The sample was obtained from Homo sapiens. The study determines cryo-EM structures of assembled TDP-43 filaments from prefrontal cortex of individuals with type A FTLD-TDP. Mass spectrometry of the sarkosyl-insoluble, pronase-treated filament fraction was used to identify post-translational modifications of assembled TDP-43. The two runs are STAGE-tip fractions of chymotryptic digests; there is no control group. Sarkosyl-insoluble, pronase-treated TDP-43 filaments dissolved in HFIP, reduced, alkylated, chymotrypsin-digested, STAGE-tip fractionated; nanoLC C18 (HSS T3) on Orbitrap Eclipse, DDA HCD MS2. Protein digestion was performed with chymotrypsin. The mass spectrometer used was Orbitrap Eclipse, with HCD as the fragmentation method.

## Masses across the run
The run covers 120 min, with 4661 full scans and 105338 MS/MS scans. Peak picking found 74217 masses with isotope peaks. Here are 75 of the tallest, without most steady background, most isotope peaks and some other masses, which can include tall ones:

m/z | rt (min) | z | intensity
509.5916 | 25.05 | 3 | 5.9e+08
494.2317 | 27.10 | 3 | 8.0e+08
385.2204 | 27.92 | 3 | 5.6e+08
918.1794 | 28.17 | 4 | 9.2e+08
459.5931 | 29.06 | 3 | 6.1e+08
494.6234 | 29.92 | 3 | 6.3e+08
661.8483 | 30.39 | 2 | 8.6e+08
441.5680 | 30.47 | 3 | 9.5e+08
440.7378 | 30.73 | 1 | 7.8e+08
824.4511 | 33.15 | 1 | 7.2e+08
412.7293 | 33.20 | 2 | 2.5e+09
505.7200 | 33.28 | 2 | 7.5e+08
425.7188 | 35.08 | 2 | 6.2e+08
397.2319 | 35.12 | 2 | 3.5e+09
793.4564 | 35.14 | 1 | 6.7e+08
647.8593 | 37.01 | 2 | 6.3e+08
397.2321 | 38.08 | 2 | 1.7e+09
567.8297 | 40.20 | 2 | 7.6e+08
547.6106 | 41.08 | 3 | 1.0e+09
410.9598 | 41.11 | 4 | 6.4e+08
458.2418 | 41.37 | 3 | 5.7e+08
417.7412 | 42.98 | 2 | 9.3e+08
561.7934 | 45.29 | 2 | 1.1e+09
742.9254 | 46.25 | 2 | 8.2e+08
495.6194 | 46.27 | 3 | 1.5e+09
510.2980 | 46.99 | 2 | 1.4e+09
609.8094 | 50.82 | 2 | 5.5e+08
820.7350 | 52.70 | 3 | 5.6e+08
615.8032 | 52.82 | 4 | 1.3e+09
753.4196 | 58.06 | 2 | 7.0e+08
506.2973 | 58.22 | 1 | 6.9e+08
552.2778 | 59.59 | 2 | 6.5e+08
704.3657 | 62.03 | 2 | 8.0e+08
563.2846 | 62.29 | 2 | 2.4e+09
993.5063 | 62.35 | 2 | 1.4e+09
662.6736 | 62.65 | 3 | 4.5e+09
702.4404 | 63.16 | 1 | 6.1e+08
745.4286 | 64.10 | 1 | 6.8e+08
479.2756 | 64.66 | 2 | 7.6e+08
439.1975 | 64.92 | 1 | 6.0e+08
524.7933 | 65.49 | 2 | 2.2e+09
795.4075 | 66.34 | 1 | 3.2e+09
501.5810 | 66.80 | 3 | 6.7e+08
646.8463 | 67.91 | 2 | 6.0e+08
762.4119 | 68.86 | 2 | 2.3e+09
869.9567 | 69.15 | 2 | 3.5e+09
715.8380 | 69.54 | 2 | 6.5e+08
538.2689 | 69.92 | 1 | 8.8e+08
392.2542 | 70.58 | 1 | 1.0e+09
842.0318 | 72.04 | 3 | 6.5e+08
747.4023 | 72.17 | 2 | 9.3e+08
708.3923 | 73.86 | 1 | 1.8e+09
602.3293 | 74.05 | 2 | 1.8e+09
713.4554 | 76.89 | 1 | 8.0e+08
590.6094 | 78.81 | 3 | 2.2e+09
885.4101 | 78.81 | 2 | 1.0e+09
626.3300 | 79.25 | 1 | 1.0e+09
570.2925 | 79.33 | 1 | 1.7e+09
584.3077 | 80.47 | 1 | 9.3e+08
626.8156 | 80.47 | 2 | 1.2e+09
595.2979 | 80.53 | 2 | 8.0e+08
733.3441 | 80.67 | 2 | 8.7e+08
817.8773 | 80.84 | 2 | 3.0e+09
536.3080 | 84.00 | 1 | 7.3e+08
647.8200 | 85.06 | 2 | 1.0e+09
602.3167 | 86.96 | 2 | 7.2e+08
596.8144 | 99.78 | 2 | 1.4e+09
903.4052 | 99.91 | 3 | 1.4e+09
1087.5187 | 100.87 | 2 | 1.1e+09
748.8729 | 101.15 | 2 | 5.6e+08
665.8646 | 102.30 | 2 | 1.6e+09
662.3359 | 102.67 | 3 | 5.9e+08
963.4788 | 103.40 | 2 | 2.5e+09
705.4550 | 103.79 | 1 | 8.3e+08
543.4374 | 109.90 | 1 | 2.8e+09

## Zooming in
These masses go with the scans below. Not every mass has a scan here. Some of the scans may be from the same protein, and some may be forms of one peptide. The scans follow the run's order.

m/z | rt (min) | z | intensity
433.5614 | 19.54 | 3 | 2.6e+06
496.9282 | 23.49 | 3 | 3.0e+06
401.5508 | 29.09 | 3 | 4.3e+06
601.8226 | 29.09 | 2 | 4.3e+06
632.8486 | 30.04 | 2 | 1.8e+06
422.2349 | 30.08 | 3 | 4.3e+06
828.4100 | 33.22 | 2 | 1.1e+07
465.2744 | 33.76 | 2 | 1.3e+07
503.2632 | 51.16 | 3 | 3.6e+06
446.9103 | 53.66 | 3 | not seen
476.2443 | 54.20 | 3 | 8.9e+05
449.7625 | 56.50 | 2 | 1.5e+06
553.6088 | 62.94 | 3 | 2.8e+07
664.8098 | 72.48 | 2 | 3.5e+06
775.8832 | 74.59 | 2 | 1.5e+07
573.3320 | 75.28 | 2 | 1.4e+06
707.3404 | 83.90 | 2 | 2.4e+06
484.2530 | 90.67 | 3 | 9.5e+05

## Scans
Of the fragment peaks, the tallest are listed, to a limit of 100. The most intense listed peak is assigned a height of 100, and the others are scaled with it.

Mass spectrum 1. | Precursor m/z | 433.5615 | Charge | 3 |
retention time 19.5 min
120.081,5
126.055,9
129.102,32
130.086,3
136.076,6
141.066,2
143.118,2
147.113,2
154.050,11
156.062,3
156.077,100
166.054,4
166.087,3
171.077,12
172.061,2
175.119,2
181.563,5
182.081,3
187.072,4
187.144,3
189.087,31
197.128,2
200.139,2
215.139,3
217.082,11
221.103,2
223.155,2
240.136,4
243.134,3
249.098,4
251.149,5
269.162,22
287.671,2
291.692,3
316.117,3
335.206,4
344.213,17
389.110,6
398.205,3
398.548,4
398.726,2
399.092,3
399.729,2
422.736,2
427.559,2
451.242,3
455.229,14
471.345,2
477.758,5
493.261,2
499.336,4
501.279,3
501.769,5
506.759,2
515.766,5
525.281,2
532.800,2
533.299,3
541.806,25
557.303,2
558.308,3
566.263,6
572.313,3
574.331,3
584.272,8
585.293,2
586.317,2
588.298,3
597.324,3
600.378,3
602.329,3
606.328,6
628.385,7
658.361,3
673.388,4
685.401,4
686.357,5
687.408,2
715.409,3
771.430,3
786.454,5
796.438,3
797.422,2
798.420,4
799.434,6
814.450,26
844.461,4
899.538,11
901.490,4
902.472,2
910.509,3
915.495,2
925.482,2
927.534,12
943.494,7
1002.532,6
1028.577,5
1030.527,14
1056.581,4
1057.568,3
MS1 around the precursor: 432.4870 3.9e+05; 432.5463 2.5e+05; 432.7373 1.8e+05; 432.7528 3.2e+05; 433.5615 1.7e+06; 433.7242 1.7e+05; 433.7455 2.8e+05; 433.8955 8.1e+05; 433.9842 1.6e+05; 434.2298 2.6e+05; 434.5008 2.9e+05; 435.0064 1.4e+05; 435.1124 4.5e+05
Suggested sequence: SEKRTLEGELH
Confidence in the match: secure
Protein: Prelamin-A/C (LMNA, P02545)
Interpreted peaks: 156.077 [y1], 187.072 [int EG], 187.144 [int TL-CO], 189.087 [a2], 197.128 [int TL-H2O], 215.139 [int TL], 217.082 [b2], 243.134 [int LE], 251.149 [b4++], 269.162 [y2], 316.117 [int EGE], 398.205 [y3], 422.736 [b7++], 427.559 [precursor-H2O+++], 451.242 [b8++], 455.229 [y4], 477.758 [y8++], 499.336 [int KRTL], 501.279 [b4], 506.759 [b9-H2O++], 515.766 [b9++], 532.800 [y9-H2O++], 533.299 [y9-NH3++], 541.806 [y9++], 566.263 [y5-H2O], 572.313 [b10++], 574.331 [a5], 584.272 [y5], 585.293 [b5-NH3], 597.324 [y10-H2O++], 602.329 [b5], 606.328 [y10++], 715.409 [b6], 798.420 [y7], 844.461 [b7], 901.490 [b8], 1002.532 [a9], 1030.527 [b9]

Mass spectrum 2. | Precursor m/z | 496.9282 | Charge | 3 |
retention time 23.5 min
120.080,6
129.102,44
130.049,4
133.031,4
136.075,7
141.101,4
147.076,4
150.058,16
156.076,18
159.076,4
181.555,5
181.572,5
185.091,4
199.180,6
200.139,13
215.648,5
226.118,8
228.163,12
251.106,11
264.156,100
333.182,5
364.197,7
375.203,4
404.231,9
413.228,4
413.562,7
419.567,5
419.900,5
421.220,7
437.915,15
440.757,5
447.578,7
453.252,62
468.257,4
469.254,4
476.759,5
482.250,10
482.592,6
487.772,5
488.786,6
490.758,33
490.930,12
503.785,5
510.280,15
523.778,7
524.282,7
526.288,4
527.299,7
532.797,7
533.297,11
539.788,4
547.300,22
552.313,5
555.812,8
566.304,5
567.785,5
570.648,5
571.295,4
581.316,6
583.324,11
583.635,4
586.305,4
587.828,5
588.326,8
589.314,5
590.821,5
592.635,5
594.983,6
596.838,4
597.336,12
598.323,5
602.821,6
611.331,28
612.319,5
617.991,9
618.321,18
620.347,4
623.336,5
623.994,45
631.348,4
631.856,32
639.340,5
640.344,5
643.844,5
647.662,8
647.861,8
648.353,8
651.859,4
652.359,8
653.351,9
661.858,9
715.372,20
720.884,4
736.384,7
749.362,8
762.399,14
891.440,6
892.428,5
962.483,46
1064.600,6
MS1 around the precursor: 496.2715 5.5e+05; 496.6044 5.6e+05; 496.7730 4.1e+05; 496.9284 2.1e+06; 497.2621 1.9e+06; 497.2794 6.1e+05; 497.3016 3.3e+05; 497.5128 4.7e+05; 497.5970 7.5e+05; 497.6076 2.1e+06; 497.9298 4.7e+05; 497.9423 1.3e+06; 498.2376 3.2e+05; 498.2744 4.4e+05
Suggested sequence: RRVDAENRLQTM
Confidence in the match: secure
Protein: Prelamin-A/C (LMNA, P02545)
Interpreted peaks: 150.058 [y1], 251.106 [y2], 264.156 [b4++], 364.197 [b6++], 421.220 [b7++], 490.758 [b8-NH3++], 490.930 [precursor-H2O+++], 510.280 [b4-NH3], 527.299 [b4], 547.300 [b9-NH3++], 555.812 [b9++], 581.316 [b5-NH3], 611.331 [b10-NH3++], 648.353 [y5], 661.858 [b11-NH3++], 762.399 [y6], 891.440 [y7], 962.483 [y8]

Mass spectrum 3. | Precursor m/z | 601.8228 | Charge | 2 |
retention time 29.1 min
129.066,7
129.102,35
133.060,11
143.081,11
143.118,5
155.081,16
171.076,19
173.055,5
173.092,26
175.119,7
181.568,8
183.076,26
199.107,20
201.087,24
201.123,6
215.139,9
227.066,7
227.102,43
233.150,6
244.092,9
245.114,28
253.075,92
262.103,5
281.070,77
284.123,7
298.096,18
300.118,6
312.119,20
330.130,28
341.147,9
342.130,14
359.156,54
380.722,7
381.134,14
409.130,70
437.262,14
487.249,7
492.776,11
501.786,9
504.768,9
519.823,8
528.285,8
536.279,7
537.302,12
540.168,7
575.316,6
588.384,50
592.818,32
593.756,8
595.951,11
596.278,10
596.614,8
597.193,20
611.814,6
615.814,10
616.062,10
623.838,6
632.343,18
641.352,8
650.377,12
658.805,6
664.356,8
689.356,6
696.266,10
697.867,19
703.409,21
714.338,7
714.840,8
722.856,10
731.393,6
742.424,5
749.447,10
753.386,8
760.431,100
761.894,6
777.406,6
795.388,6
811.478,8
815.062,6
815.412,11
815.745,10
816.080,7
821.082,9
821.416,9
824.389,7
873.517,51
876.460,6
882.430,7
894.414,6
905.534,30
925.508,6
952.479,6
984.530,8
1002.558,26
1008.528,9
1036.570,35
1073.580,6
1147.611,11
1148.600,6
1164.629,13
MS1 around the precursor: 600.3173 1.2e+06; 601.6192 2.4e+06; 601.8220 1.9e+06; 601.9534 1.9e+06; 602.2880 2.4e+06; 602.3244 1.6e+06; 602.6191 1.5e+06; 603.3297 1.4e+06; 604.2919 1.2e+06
Suggested sequence: EAELGDARKTL
Confidence in the match: secure
Protein: Prelamin-A/C (LMNA, P02545)
Interpreted peaks: 173.092 [a2], 183.076 [b2-H2O], 201.087 [b2], 215.139 [y2-H2O], 233.150 [y2], 244.092 [int GDA], 312.119 [b3-H2O], 330.130 [b3], 380.722 [y7++], 437.262 [y8++], 492.776 [y9-H2O++], 501.786 [y9++], 536.279 [b10++], 537.302 [y10++], 588.384 [y5], 592.818 [precursor-H2O++], 703.409 [y6], 742.424 [y7-H2O], 760.431 [y7], 824.389 [b8-H2O], 873.517 [y8], 952.479 [b9-H2O], 1002.558 [y9]

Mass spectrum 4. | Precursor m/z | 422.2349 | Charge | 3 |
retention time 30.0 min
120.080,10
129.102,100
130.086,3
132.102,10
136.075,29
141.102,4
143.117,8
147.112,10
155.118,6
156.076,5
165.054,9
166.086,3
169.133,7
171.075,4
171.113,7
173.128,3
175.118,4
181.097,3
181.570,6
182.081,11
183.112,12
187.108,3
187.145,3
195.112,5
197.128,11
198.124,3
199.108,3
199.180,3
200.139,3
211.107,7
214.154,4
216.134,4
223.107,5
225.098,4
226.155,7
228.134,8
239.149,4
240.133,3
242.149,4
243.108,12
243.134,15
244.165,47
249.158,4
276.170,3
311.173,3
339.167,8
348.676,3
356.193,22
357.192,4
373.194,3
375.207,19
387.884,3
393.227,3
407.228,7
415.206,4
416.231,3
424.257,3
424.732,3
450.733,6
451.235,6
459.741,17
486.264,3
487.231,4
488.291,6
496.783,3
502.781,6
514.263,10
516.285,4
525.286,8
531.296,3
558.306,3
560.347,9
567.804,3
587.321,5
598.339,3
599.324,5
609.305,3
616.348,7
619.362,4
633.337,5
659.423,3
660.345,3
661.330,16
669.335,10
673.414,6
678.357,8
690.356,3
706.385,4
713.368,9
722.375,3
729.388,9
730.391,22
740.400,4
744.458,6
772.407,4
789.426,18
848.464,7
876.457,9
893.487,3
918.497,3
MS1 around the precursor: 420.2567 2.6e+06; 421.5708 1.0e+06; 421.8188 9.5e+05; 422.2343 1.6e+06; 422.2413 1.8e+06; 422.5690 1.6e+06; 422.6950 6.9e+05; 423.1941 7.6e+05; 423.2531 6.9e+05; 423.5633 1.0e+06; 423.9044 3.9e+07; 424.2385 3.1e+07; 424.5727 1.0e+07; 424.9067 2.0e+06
Suggested sequence: SKVREEFKEL
Confidence in the match: probable
Protein: Prelamin-A/C (LMNA, P02545)
Interpreted peaks: 120.080 [Imm-F], 132.102 [y1], 198.124 [b2-H2O], 199.108 [b2-NH3], 216.134 [b2], 243.134 [y2-H2O], 356.193 [b6-H2O++], 416.231 [precursor-H2O+++], 502.781 [b8++], 516.285 [y8-H2O++], 525.286 [y8++], 729.388 [b6], 848.464 [a7], 876.457 [b7]

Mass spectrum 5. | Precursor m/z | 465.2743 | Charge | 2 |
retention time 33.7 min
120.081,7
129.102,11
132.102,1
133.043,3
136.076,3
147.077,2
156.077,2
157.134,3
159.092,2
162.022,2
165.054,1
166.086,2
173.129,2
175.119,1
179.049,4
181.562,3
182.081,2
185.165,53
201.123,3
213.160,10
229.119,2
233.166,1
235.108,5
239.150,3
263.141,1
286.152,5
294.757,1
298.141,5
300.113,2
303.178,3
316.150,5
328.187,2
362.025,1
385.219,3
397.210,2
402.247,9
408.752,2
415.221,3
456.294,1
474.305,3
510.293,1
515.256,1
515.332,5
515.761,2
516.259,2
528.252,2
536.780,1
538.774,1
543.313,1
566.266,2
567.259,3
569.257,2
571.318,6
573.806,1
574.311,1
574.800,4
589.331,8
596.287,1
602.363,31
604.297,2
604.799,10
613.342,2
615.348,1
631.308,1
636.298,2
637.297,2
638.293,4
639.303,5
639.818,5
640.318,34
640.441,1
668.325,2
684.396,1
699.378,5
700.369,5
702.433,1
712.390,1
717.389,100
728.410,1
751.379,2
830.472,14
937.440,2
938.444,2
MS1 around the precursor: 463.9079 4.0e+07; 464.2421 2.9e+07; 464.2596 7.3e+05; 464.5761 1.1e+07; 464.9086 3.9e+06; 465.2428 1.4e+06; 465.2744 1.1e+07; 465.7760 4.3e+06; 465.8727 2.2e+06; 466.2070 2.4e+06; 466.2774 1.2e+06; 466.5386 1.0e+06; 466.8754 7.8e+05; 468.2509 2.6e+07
Suggested sequence: VIDSIVRQ
Confidence in the match: favoured
Alternative assignments: LVDSIVRQ - outside chance
The evidence is split between these peptides.
Protein: SR-related and CTD-associated factor 4 (SCAF4, O95104) (or a close relative), if the peptide is right
Interpreted peaks (best match): 147.077 [y1], 173.129 [int SI-CO], 185.165 [a2], 201.123 [int SI], 213.160 [b2], 229.119 [int ID], 286.152 [y2-NH3], 298.141 [int IDS-H2O], 303.178 [y2], 316.150 [int IDS], 328.187 [b3], 385.219 [y3-NH3], 397.210 [b4-H2O], 402.247 [y3], 415.221 [b4], 456.294 [int SIVR], 510.293 [b5-H2O], 515.332 [y4], 602.363 [y5], 699.378 [y6-H2O], 700.369 [y6-NH3], 717.389 [y6], 830.472 [y7]

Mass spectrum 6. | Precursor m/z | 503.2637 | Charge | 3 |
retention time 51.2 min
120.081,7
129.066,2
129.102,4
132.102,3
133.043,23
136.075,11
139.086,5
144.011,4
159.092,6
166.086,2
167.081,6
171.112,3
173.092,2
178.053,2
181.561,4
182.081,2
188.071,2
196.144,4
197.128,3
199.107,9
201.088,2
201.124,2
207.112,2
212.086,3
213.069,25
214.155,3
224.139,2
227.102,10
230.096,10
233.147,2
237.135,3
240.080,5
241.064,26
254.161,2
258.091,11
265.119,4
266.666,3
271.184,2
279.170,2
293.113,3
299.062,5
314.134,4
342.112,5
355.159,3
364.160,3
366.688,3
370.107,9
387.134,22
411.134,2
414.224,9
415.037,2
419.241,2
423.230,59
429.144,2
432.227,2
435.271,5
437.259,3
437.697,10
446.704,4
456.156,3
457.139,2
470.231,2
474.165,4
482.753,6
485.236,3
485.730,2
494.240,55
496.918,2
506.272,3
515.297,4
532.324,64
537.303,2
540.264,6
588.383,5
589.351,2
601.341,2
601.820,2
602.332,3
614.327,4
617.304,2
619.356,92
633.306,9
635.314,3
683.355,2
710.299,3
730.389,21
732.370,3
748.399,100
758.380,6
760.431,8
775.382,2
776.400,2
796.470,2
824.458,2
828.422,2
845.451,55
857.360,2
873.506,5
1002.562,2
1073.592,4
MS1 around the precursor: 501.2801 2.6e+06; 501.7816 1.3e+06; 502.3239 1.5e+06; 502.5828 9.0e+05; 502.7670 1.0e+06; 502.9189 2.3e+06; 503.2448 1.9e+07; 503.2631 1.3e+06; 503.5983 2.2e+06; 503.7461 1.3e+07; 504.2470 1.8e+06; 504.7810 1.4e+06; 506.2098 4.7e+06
Against scan 3, the neutral mass is about 305.14 Da heavier. Recurring here: scan 3's y2, y5, y7, y8, y8++, y9 and y10++.
Suggested sequence: AAYEAELGDARKTL
Confidence in the match: probable
Protein: Prelamin-A/C (LMNA, P02545)
Interpreted peaks: 132.102 [y1], 136.075 [Imm-Y], 233.147 [y2], 437.259 [y8++], 537.303 [y10++], 588.383 [y5], 601.820 [y11++], 683.355 [y12++], 760.431 [y7], 873.506 [y8], 1002.562 [y9], 1073.592 [y10]

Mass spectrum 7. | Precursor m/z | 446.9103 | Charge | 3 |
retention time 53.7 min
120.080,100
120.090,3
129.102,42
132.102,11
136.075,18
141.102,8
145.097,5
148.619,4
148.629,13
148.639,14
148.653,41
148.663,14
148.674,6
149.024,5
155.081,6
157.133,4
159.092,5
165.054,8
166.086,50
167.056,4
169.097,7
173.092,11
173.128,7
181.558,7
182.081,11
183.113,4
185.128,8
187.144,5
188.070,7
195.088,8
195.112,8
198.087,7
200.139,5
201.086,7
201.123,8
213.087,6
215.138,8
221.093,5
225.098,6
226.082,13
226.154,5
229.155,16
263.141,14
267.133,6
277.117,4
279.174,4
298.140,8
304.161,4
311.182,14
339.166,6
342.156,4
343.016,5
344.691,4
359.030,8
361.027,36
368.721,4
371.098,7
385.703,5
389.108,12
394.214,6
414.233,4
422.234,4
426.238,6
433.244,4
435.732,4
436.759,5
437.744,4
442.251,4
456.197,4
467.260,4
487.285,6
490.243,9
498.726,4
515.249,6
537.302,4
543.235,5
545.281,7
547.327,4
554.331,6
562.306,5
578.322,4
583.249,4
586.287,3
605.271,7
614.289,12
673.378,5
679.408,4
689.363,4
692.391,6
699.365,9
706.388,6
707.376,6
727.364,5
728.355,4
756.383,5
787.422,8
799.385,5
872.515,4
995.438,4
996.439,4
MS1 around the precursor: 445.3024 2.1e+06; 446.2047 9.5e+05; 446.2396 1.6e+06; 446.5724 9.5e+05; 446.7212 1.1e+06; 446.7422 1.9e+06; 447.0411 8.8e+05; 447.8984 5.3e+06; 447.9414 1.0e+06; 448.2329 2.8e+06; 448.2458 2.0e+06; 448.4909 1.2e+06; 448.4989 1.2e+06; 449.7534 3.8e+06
Suggested sequence: GPRFSKNITATF
Confidence in the match: probable
Protein: SR-related and CTD-associated factor 4 (SCAF4, O95104)
Interpreted peaks: 120.080 [Imm-F], 155.081 [b2], 166.086 [y1], 267.133 [y2], 311.182 [b3], 385.703 [b7-NH3++], 394.214 [b7++], 545.281 [b5], 578.322 [b11-H2O++], 673.378 [b6], 787.422 [b7]

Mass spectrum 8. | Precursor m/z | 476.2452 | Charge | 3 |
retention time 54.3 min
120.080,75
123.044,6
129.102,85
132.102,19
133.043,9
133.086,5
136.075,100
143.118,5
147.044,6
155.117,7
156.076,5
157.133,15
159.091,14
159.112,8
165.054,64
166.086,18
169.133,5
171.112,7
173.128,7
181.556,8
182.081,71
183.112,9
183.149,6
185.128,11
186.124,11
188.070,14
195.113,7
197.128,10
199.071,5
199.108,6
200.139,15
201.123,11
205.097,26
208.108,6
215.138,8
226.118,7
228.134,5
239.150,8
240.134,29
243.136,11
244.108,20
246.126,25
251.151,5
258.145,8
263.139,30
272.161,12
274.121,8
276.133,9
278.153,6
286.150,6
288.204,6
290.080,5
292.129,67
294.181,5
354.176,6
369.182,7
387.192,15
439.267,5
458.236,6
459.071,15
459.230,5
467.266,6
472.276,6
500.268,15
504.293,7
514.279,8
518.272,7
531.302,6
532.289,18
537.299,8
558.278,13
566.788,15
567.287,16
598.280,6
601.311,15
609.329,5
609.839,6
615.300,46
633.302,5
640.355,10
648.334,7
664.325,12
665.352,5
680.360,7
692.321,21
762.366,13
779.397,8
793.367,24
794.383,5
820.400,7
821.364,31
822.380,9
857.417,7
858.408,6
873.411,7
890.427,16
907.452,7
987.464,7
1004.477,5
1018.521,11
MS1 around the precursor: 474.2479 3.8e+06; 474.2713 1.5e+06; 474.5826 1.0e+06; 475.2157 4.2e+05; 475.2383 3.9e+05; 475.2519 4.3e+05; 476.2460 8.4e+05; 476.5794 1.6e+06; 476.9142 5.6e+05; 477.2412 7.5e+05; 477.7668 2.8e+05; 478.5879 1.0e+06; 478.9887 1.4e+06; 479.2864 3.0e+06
Suggested sequence: KEELDFQKNIY
Confidence in the match: secure
Protein: Prelamin-A/C (LMNA, P02545)
Interpreted peaks: 120.080 [Imm-F], 136.075 [Imm-Y], 182.081 [y1], 240.134 [b2-H2O], 258.145 [b2], 369.182 [b3-H2O], 387.192 [b3], 472.276 [a4], 500.268 [b4], 518.272 [int FQKN], 537.299 [y4], 558.278 [b9-NH3++], 566.788 [b9++], 567.287 [b9++ 13C], 598.280 [b5-NH3], 615.300 [b5], 648.334 [y5-NH3], 762.366 [b6], 890.427 [b7], 1018.521 [b8]

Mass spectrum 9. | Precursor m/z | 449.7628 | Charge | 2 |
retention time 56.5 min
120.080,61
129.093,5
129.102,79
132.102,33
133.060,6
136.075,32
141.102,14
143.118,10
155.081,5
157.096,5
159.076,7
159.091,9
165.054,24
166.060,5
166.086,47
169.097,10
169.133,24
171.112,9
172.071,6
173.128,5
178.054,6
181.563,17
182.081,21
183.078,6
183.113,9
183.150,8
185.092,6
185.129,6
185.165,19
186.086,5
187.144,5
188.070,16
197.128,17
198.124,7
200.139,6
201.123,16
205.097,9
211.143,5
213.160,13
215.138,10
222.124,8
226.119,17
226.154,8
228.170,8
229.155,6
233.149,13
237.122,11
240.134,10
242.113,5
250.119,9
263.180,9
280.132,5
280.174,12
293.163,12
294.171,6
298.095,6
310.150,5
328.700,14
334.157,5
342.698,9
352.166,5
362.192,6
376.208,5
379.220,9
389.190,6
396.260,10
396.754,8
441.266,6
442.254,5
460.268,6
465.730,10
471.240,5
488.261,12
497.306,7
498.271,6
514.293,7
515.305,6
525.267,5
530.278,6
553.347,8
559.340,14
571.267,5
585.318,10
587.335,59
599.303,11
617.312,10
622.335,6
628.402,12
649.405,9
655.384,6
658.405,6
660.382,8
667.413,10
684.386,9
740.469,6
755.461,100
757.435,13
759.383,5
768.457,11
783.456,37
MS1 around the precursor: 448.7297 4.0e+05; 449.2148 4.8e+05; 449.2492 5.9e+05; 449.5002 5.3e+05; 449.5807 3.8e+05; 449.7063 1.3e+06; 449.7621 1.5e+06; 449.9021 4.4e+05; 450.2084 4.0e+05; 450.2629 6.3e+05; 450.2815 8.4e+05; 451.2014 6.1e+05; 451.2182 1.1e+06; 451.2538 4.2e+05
Suggested sequence: unassigned

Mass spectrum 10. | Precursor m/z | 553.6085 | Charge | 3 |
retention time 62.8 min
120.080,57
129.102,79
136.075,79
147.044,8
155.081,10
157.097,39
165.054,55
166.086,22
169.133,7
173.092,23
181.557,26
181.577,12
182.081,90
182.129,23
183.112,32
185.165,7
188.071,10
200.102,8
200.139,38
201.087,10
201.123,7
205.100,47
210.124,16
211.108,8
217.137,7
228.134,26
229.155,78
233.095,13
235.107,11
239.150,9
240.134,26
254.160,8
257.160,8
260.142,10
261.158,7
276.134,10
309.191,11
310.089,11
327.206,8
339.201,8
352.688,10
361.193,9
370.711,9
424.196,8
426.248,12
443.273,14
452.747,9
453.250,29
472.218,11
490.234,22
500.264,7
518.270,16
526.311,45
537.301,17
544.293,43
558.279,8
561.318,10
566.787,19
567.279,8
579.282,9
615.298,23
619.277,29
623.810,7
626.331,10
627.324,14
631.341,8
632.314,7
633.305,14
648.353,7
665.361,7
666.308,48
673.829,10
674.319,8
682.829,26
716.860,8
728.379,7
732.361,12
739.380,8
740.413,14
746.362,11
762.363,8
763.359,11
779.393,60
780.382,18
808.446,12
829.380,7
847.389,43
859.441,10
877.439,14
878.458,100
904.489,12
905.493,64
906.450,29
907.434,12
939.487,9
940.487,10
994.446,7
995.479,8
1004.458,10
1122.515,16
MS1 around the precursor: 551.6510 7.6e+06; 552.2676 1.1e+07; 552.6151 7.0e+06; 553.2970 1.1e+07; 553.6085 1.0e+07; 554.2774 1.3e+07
Relative to scan 8, this peptide measures about 232.09 Da heavier. Recurring here: scan 8's y1 and y4. Shifted by that mass: that scan's b2 to 490.234 (b4 here), b3 to 619.277 (b5 here), b4 to 732.361 (b6 here), b5 to 847.389 (b7 here), b6 to 994.446 (b8 here).
Suggested sequence: TMKEELDFQKNIY
Confidence in the match: secure
Protein: Prelamin-A/C (LMNA, P02545)
Interpreted peaks: 120.080 [Imm-F], 136.075 [Imm-Y], 182.081 [y1], 205.100 [a2], 233.095 [b2], 361.193 [b3], 424.196 [b7++], 472.218 [b4-H2O], 490.234 [b4], 518.270 [int FQKN], 537.301 [y4], 619.277 [b5], 665.361 [y5], 673.829 [b11-H2O++], 674.319 [b11-NH3++], 682.829 [b11++], 732.361 [b6], 739.380 [b12++], 779.393 [y12++], 829.380 [b7-H2O], 847.389 [b7], 994.446 [b8], 1122.515 [b9]

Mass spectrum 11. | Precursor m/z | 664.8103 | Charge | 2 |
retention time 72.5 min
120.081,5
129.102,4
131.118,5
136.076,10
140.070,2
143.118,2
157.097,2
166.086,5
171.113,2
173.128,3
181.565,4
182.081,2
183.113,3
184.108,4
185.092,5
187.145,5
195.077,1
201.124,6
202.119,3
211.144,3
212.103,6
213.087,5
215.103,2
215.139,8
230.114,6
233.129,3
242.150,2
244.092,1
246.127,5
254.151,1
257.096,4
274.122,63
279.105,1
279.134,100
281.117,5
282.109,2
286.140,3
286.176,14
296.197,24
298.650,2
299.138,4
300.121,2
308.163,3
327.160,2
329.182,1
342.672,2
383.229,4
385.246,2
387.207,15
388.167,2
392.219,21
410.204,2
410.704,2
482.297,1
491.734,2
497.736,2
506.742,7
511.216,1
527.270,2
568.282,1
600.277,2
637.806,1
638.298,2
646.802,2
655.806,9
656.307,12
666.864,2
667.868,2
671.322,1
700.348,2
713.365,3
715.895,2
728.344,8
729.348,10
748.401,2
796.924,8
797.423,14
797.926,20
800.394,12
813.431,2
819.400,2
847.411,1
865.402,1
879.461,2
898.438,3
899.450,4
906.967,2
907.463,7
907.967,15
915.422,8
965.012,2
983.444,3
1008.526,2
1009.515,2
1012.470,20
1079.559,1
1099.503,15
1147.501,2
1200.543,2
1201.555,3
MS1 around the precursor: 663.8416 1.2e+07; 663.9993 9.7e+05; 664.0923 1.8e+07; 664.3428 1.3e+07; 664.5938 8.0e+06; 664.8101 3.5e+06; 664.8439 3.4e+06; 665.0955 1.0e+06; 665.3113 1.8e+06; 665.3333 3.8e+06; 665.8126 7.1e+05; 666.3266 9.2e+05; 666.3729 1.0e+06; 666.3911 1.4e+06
Suggested sequence: QTSPDSLRDYF
Confidence in the match: secure
Protein: RNA-binding protein Musashi homolog 2 (MSI2, Q96DH6)
Interpreted peaks: 120.081 [Imm-F], 136.076 [Imm-Y], 166.086 [y1], 202.119 [a2], 212.103 [b2-H2O], 213.087 [b2-NH3], 230.114 [b2], 286.140 [int TSP], 299.138 [b3-H2O], 300.121 [b3-NH3], 491.734 [b9-H2O++], 497.736 [y8-H2O++], 506.742 [y8++], 511.216 [b5-H2O], 600.277 [y4], 655.806 [precursor-H2O++], 656.307 [precursor-H2O++ 13C], 713.365 [y5], 729.348 [b7], 800.394 [y6], 915.422 [y7], 983.444 [b9-NH3], 1012.470 [y8], 1099.503 [y9], 1200.543 [y10]

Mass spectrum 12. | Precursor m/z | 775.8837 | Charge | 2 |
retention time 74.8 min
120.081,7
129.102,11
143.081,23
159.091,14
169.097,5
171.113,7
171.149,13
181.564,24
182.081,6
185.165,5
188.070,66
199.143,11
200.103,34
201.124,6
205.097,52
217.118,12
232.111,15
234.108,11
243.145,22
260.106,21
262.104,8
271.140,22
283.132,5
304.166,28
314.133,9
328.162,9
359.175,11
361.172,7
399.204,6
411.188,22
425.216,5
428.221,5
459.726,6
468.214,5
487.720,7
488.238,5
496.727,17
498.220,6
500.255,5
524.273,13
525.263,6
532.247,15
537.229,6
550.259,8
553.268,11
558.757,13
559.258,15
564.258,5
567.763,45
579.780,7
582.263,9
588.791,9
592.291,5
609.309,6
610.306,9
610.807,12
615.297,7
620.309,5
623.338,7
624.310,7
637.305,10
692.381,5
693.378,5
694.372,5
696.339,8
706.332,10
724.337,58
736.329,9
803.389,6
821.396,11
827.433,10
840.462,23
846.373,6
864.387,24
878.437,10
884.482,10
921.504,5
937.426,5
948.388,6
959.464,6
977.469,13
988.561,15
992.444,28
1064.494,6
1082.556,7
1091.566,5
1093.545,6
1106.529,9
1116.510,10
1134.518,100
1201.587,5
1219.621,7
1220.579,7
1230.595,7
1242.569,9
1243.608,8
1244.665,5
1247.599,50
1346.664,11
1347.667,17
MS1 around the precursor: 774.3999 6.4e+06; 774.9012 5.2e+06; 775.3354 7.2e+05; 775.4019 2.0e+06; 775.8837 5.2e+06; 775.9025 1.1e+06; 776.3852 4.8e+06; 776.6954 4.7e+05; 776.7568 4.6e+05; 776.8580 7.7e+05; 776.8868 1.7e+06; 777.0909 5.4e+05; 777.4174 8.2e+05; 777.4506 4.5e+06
Suggested sequence: AAGAGATHSPPTDLVW
Confidence in the match: secure
Protein: Prelamin-A/C (LMNA, P02545)
Interpreted peaks: 143.081 [b2], 159.091 [Imm-W], 200.103 [b3], 205.097 [y1], 243.145 [a4], 271.140 [b4], 304.166 [y2], 314.133 [int PTD], 328.162 [b5], 399.204 [b6], 411.188 [int PPTD], 459.726 [b11++], 524.273 [int PPTDL], 558.757 [b13-H2O++], 559.258 [b13-H2O++ 13C], 567.763 [b13++], 609.309 [a8], 615.297 [b14-H2O++], 623.338 [int PPTDLV], 624.310 [b14++], 637.305 [b8], 696.339 [a9], 706.332 [b9-H2O], 724.337 [b9], 803.389 [b10-H2O], 821.396 [b10], 827.433 [y7], 1106.529 [a13], 1116.510 [b13-H2O], 1134.518 [b13], 1247.599 [b14], 1346.664 [b15], 1347.667 [b15 13C]

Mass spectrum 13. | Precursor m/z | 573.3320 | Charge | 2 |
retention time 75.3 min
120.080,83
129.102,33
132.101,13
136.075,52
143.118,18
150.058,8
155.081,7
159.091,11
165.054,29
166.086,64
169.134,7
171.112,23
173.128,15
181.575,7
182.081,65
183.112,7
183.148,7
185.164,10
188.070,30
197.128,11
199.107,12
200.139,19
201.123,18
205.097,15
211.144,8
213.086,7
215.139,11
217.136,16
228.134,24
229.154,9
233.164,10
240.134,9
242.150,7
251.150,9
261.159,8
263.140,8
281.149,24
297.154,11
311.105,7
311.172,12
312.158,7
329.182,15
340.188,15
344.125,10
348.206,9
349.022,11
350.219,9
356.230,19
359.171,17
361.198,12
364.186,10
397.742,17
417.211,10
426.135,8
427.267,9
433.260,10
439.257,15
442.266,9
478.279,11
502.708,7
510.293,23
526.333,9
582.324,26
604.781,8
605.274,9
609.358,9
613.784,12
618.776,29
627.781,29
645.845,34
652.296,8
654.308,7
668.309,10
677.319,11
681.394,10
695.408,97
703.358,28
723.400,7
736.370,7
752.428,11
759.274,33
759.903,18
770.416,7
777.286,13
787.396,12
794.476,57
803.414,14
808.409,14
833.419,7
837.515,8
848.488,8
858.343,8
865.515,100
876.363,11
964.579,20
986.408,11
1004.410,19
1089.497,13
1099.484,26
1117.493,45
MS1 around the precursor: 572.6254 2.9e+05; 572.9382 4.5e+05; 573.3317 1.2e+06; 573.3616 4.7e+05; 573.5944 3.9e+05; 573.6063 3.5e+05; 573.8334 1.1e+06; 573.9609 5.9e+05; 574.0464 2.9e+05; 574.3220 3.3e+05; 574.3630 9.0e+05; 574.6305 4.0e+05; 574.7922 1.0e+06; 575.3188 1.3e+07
Suggested sequence: KNIPEIVAVY
Confidence in the match: secure
Protein: Uncharacterized protein CXorf38 (CXorf38, Q8TB03)
Interpreted peaks: 136.075 [Imm-Y], 182.081 [y1], 263.140 [y2-H2O], 281.149 [y2], 340.188 [int IPE], 348.206 [b6++], 356.230 [b3], 397.742 [b7++], 433.260 [b8++], 439.257 [int PEIV], 510.293 [int PEIVA], 582.324 [b5], 609.358 [int PEIVAV], 695.408 [b6], 794.476 [b7], 837.515 [a8], 848.488 [b8-NH3], 865.515 [b8], 964.579 [b9]

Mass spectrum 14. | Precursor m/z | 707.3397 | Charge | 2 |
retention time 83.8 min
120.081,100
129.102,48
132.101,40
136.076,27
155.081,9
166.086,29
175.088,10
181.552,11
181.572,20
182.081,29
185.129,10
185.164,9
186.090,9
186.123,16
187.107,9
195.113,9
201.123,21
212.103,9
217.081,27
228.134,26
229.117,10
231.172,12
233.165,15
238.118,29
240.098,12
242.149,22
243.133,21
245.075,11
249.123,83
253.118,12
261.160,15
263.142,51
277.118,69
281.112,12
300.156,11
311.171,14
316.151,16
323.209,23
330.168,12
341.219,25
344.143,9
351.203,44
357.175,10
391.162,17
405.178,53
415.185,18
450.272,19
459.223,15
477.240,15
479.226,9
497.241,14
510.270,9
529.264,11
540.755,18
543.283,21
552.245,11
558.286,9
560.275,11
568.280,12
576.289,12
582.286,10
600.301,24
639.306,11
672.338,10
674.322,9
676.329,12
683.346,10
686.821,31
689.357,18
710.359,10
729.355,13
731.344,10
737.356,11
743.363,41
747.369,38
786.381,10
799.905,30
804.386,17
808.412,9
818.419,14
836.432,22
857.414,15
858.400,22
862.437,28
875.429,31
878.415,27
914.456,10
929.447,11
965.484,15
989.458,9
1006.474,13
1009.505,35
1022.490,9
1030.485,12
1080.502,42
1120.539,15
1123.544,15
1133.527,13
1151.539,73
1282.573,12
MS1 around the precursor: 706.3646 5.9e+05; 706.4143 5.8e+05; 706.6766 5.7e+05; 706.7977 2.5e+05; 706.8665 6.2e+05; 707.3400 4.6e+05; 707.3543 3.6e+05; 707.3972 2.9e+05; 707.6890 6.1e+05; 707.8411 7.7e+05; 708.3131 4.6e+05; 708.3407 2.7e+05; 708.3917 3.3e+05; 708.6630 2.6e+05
Suggested sequence: FEQFGKVEDAML
Confidence in the match: secure
Protein: RNA-binding protein Musashi homolog 2 (MSI2, Q96DH6)
Interpreted peaks: 120.081 [Imm-F], 132.101 [y1], 249.123 [a2], 263.142 [y2], 277.118 [b2], 344.143 [int VED], 405.178 [b3], 415.185 [int VEDA], 540.755 [b9++], 552.245 [b4], 560.275 [y10-H2O++], 737.356 [b6], 818.419 [b7-H2O], 836.432 [b7], 862.437 [y8], 965.484 [b8], 1009.505 [y9], 1080.502 [b9], 1120.539 [y10-NH3], 1123.544 [a10], 1133.527 [b10-H2O], 1151.539 [b10], 1282.573 [b11]

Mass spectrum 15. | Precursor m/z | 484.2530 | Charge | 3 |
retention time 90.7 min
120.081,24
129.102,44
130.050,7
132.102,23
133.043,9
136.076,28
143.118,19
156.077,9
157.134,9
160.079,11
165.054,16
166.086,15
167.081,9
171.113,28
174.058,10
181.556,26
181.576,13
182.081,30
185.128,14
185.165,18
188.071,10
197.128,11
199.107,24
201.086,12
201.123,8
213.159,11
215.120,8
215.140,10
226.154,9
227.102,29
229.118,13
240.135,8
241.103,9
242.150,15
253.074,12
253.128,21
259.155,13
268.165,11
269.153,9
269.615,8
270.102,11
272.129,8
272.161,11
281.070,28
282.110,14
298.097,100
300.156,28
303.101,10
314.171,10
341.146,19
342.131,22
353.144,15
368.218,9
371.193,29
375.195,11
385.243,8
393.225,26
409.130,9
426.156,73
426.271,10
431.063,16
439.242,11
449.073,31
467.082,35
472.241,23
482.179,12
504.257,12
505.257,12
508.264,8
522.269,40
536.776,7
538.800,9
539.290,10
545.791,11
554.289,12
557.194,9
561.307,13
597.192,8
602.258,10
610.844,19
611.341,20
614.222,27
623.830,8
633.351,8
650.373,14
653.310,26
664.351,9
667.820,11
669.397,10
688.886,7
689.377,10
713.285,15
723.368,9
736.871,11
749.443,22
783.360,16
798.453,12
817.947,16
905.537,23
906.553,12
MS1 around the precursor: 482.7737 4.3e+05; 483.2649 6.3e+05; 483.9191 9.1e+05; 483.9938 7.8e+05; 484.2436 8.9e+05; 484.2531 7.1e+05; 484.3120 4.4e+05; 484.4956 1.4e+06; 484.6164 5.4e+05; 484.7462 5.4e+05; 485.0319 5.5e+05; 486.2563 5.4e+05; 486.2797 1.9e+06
Suggested sequence: none found

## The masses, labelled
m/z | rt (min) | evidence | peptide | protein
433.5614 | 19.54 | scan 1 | SEKRTLEGELH | LMNA
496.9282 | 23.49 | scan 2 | RRVDAENRLQTM | LMNA
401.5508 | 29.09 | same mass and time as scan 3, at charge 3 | EAELGDARKTL | LMNA
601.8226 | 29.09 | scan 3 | EAELGDARKTL | LMNA
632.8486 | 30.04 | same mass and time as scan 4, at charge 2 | SKVREEFKEL | LMNA
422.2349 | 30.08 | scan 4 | SKVREEFKEL | LMNA
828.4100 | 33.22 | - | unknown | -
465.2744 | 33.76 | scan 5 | VIDSIVRQ (uncertain) | SCAF4 (or a close relative), if the peptide is right
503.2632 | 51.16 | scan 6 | AAYEAELGDARKTL | LMNA
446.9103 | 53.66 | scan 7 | GPRFSKNITATF | SCAF4
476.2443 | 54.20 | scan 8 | KEELDFQKNIY | LMNA
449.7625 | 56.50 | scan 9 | unknown | -
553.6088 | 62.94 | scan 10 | TMKEELDFQKNIY | LMNA
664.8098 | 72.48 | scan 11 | QTSPDSLRDYF | MSI2
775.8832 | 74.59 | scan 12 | AAGAGATHSPPTDLVW | LMNA
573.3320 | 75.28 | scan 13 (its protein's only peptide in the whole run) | KNIPEIVAVY | CXorf38 (rests on one peptide)
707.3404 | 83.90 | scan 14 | FEQFGKVEDAML | MSI2
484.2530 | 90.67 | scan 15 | unknown | -

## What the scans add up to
- Scans 1, 2, 3, 4, 6, 8, 10 and 12: 8 peptides of Prelamin-A/C (LMNA, P02545). These scans cover residues 79-92, 107-116, 153-163, 189-211 and 499-514 of its 664 residues.
- Scans 11 and 14: 2 peptides of RNA-binding protein Musashi homolog 2 (MSI2, Q96DH6). These scans cover residues 31-41 and 130-141 of its 328 residues.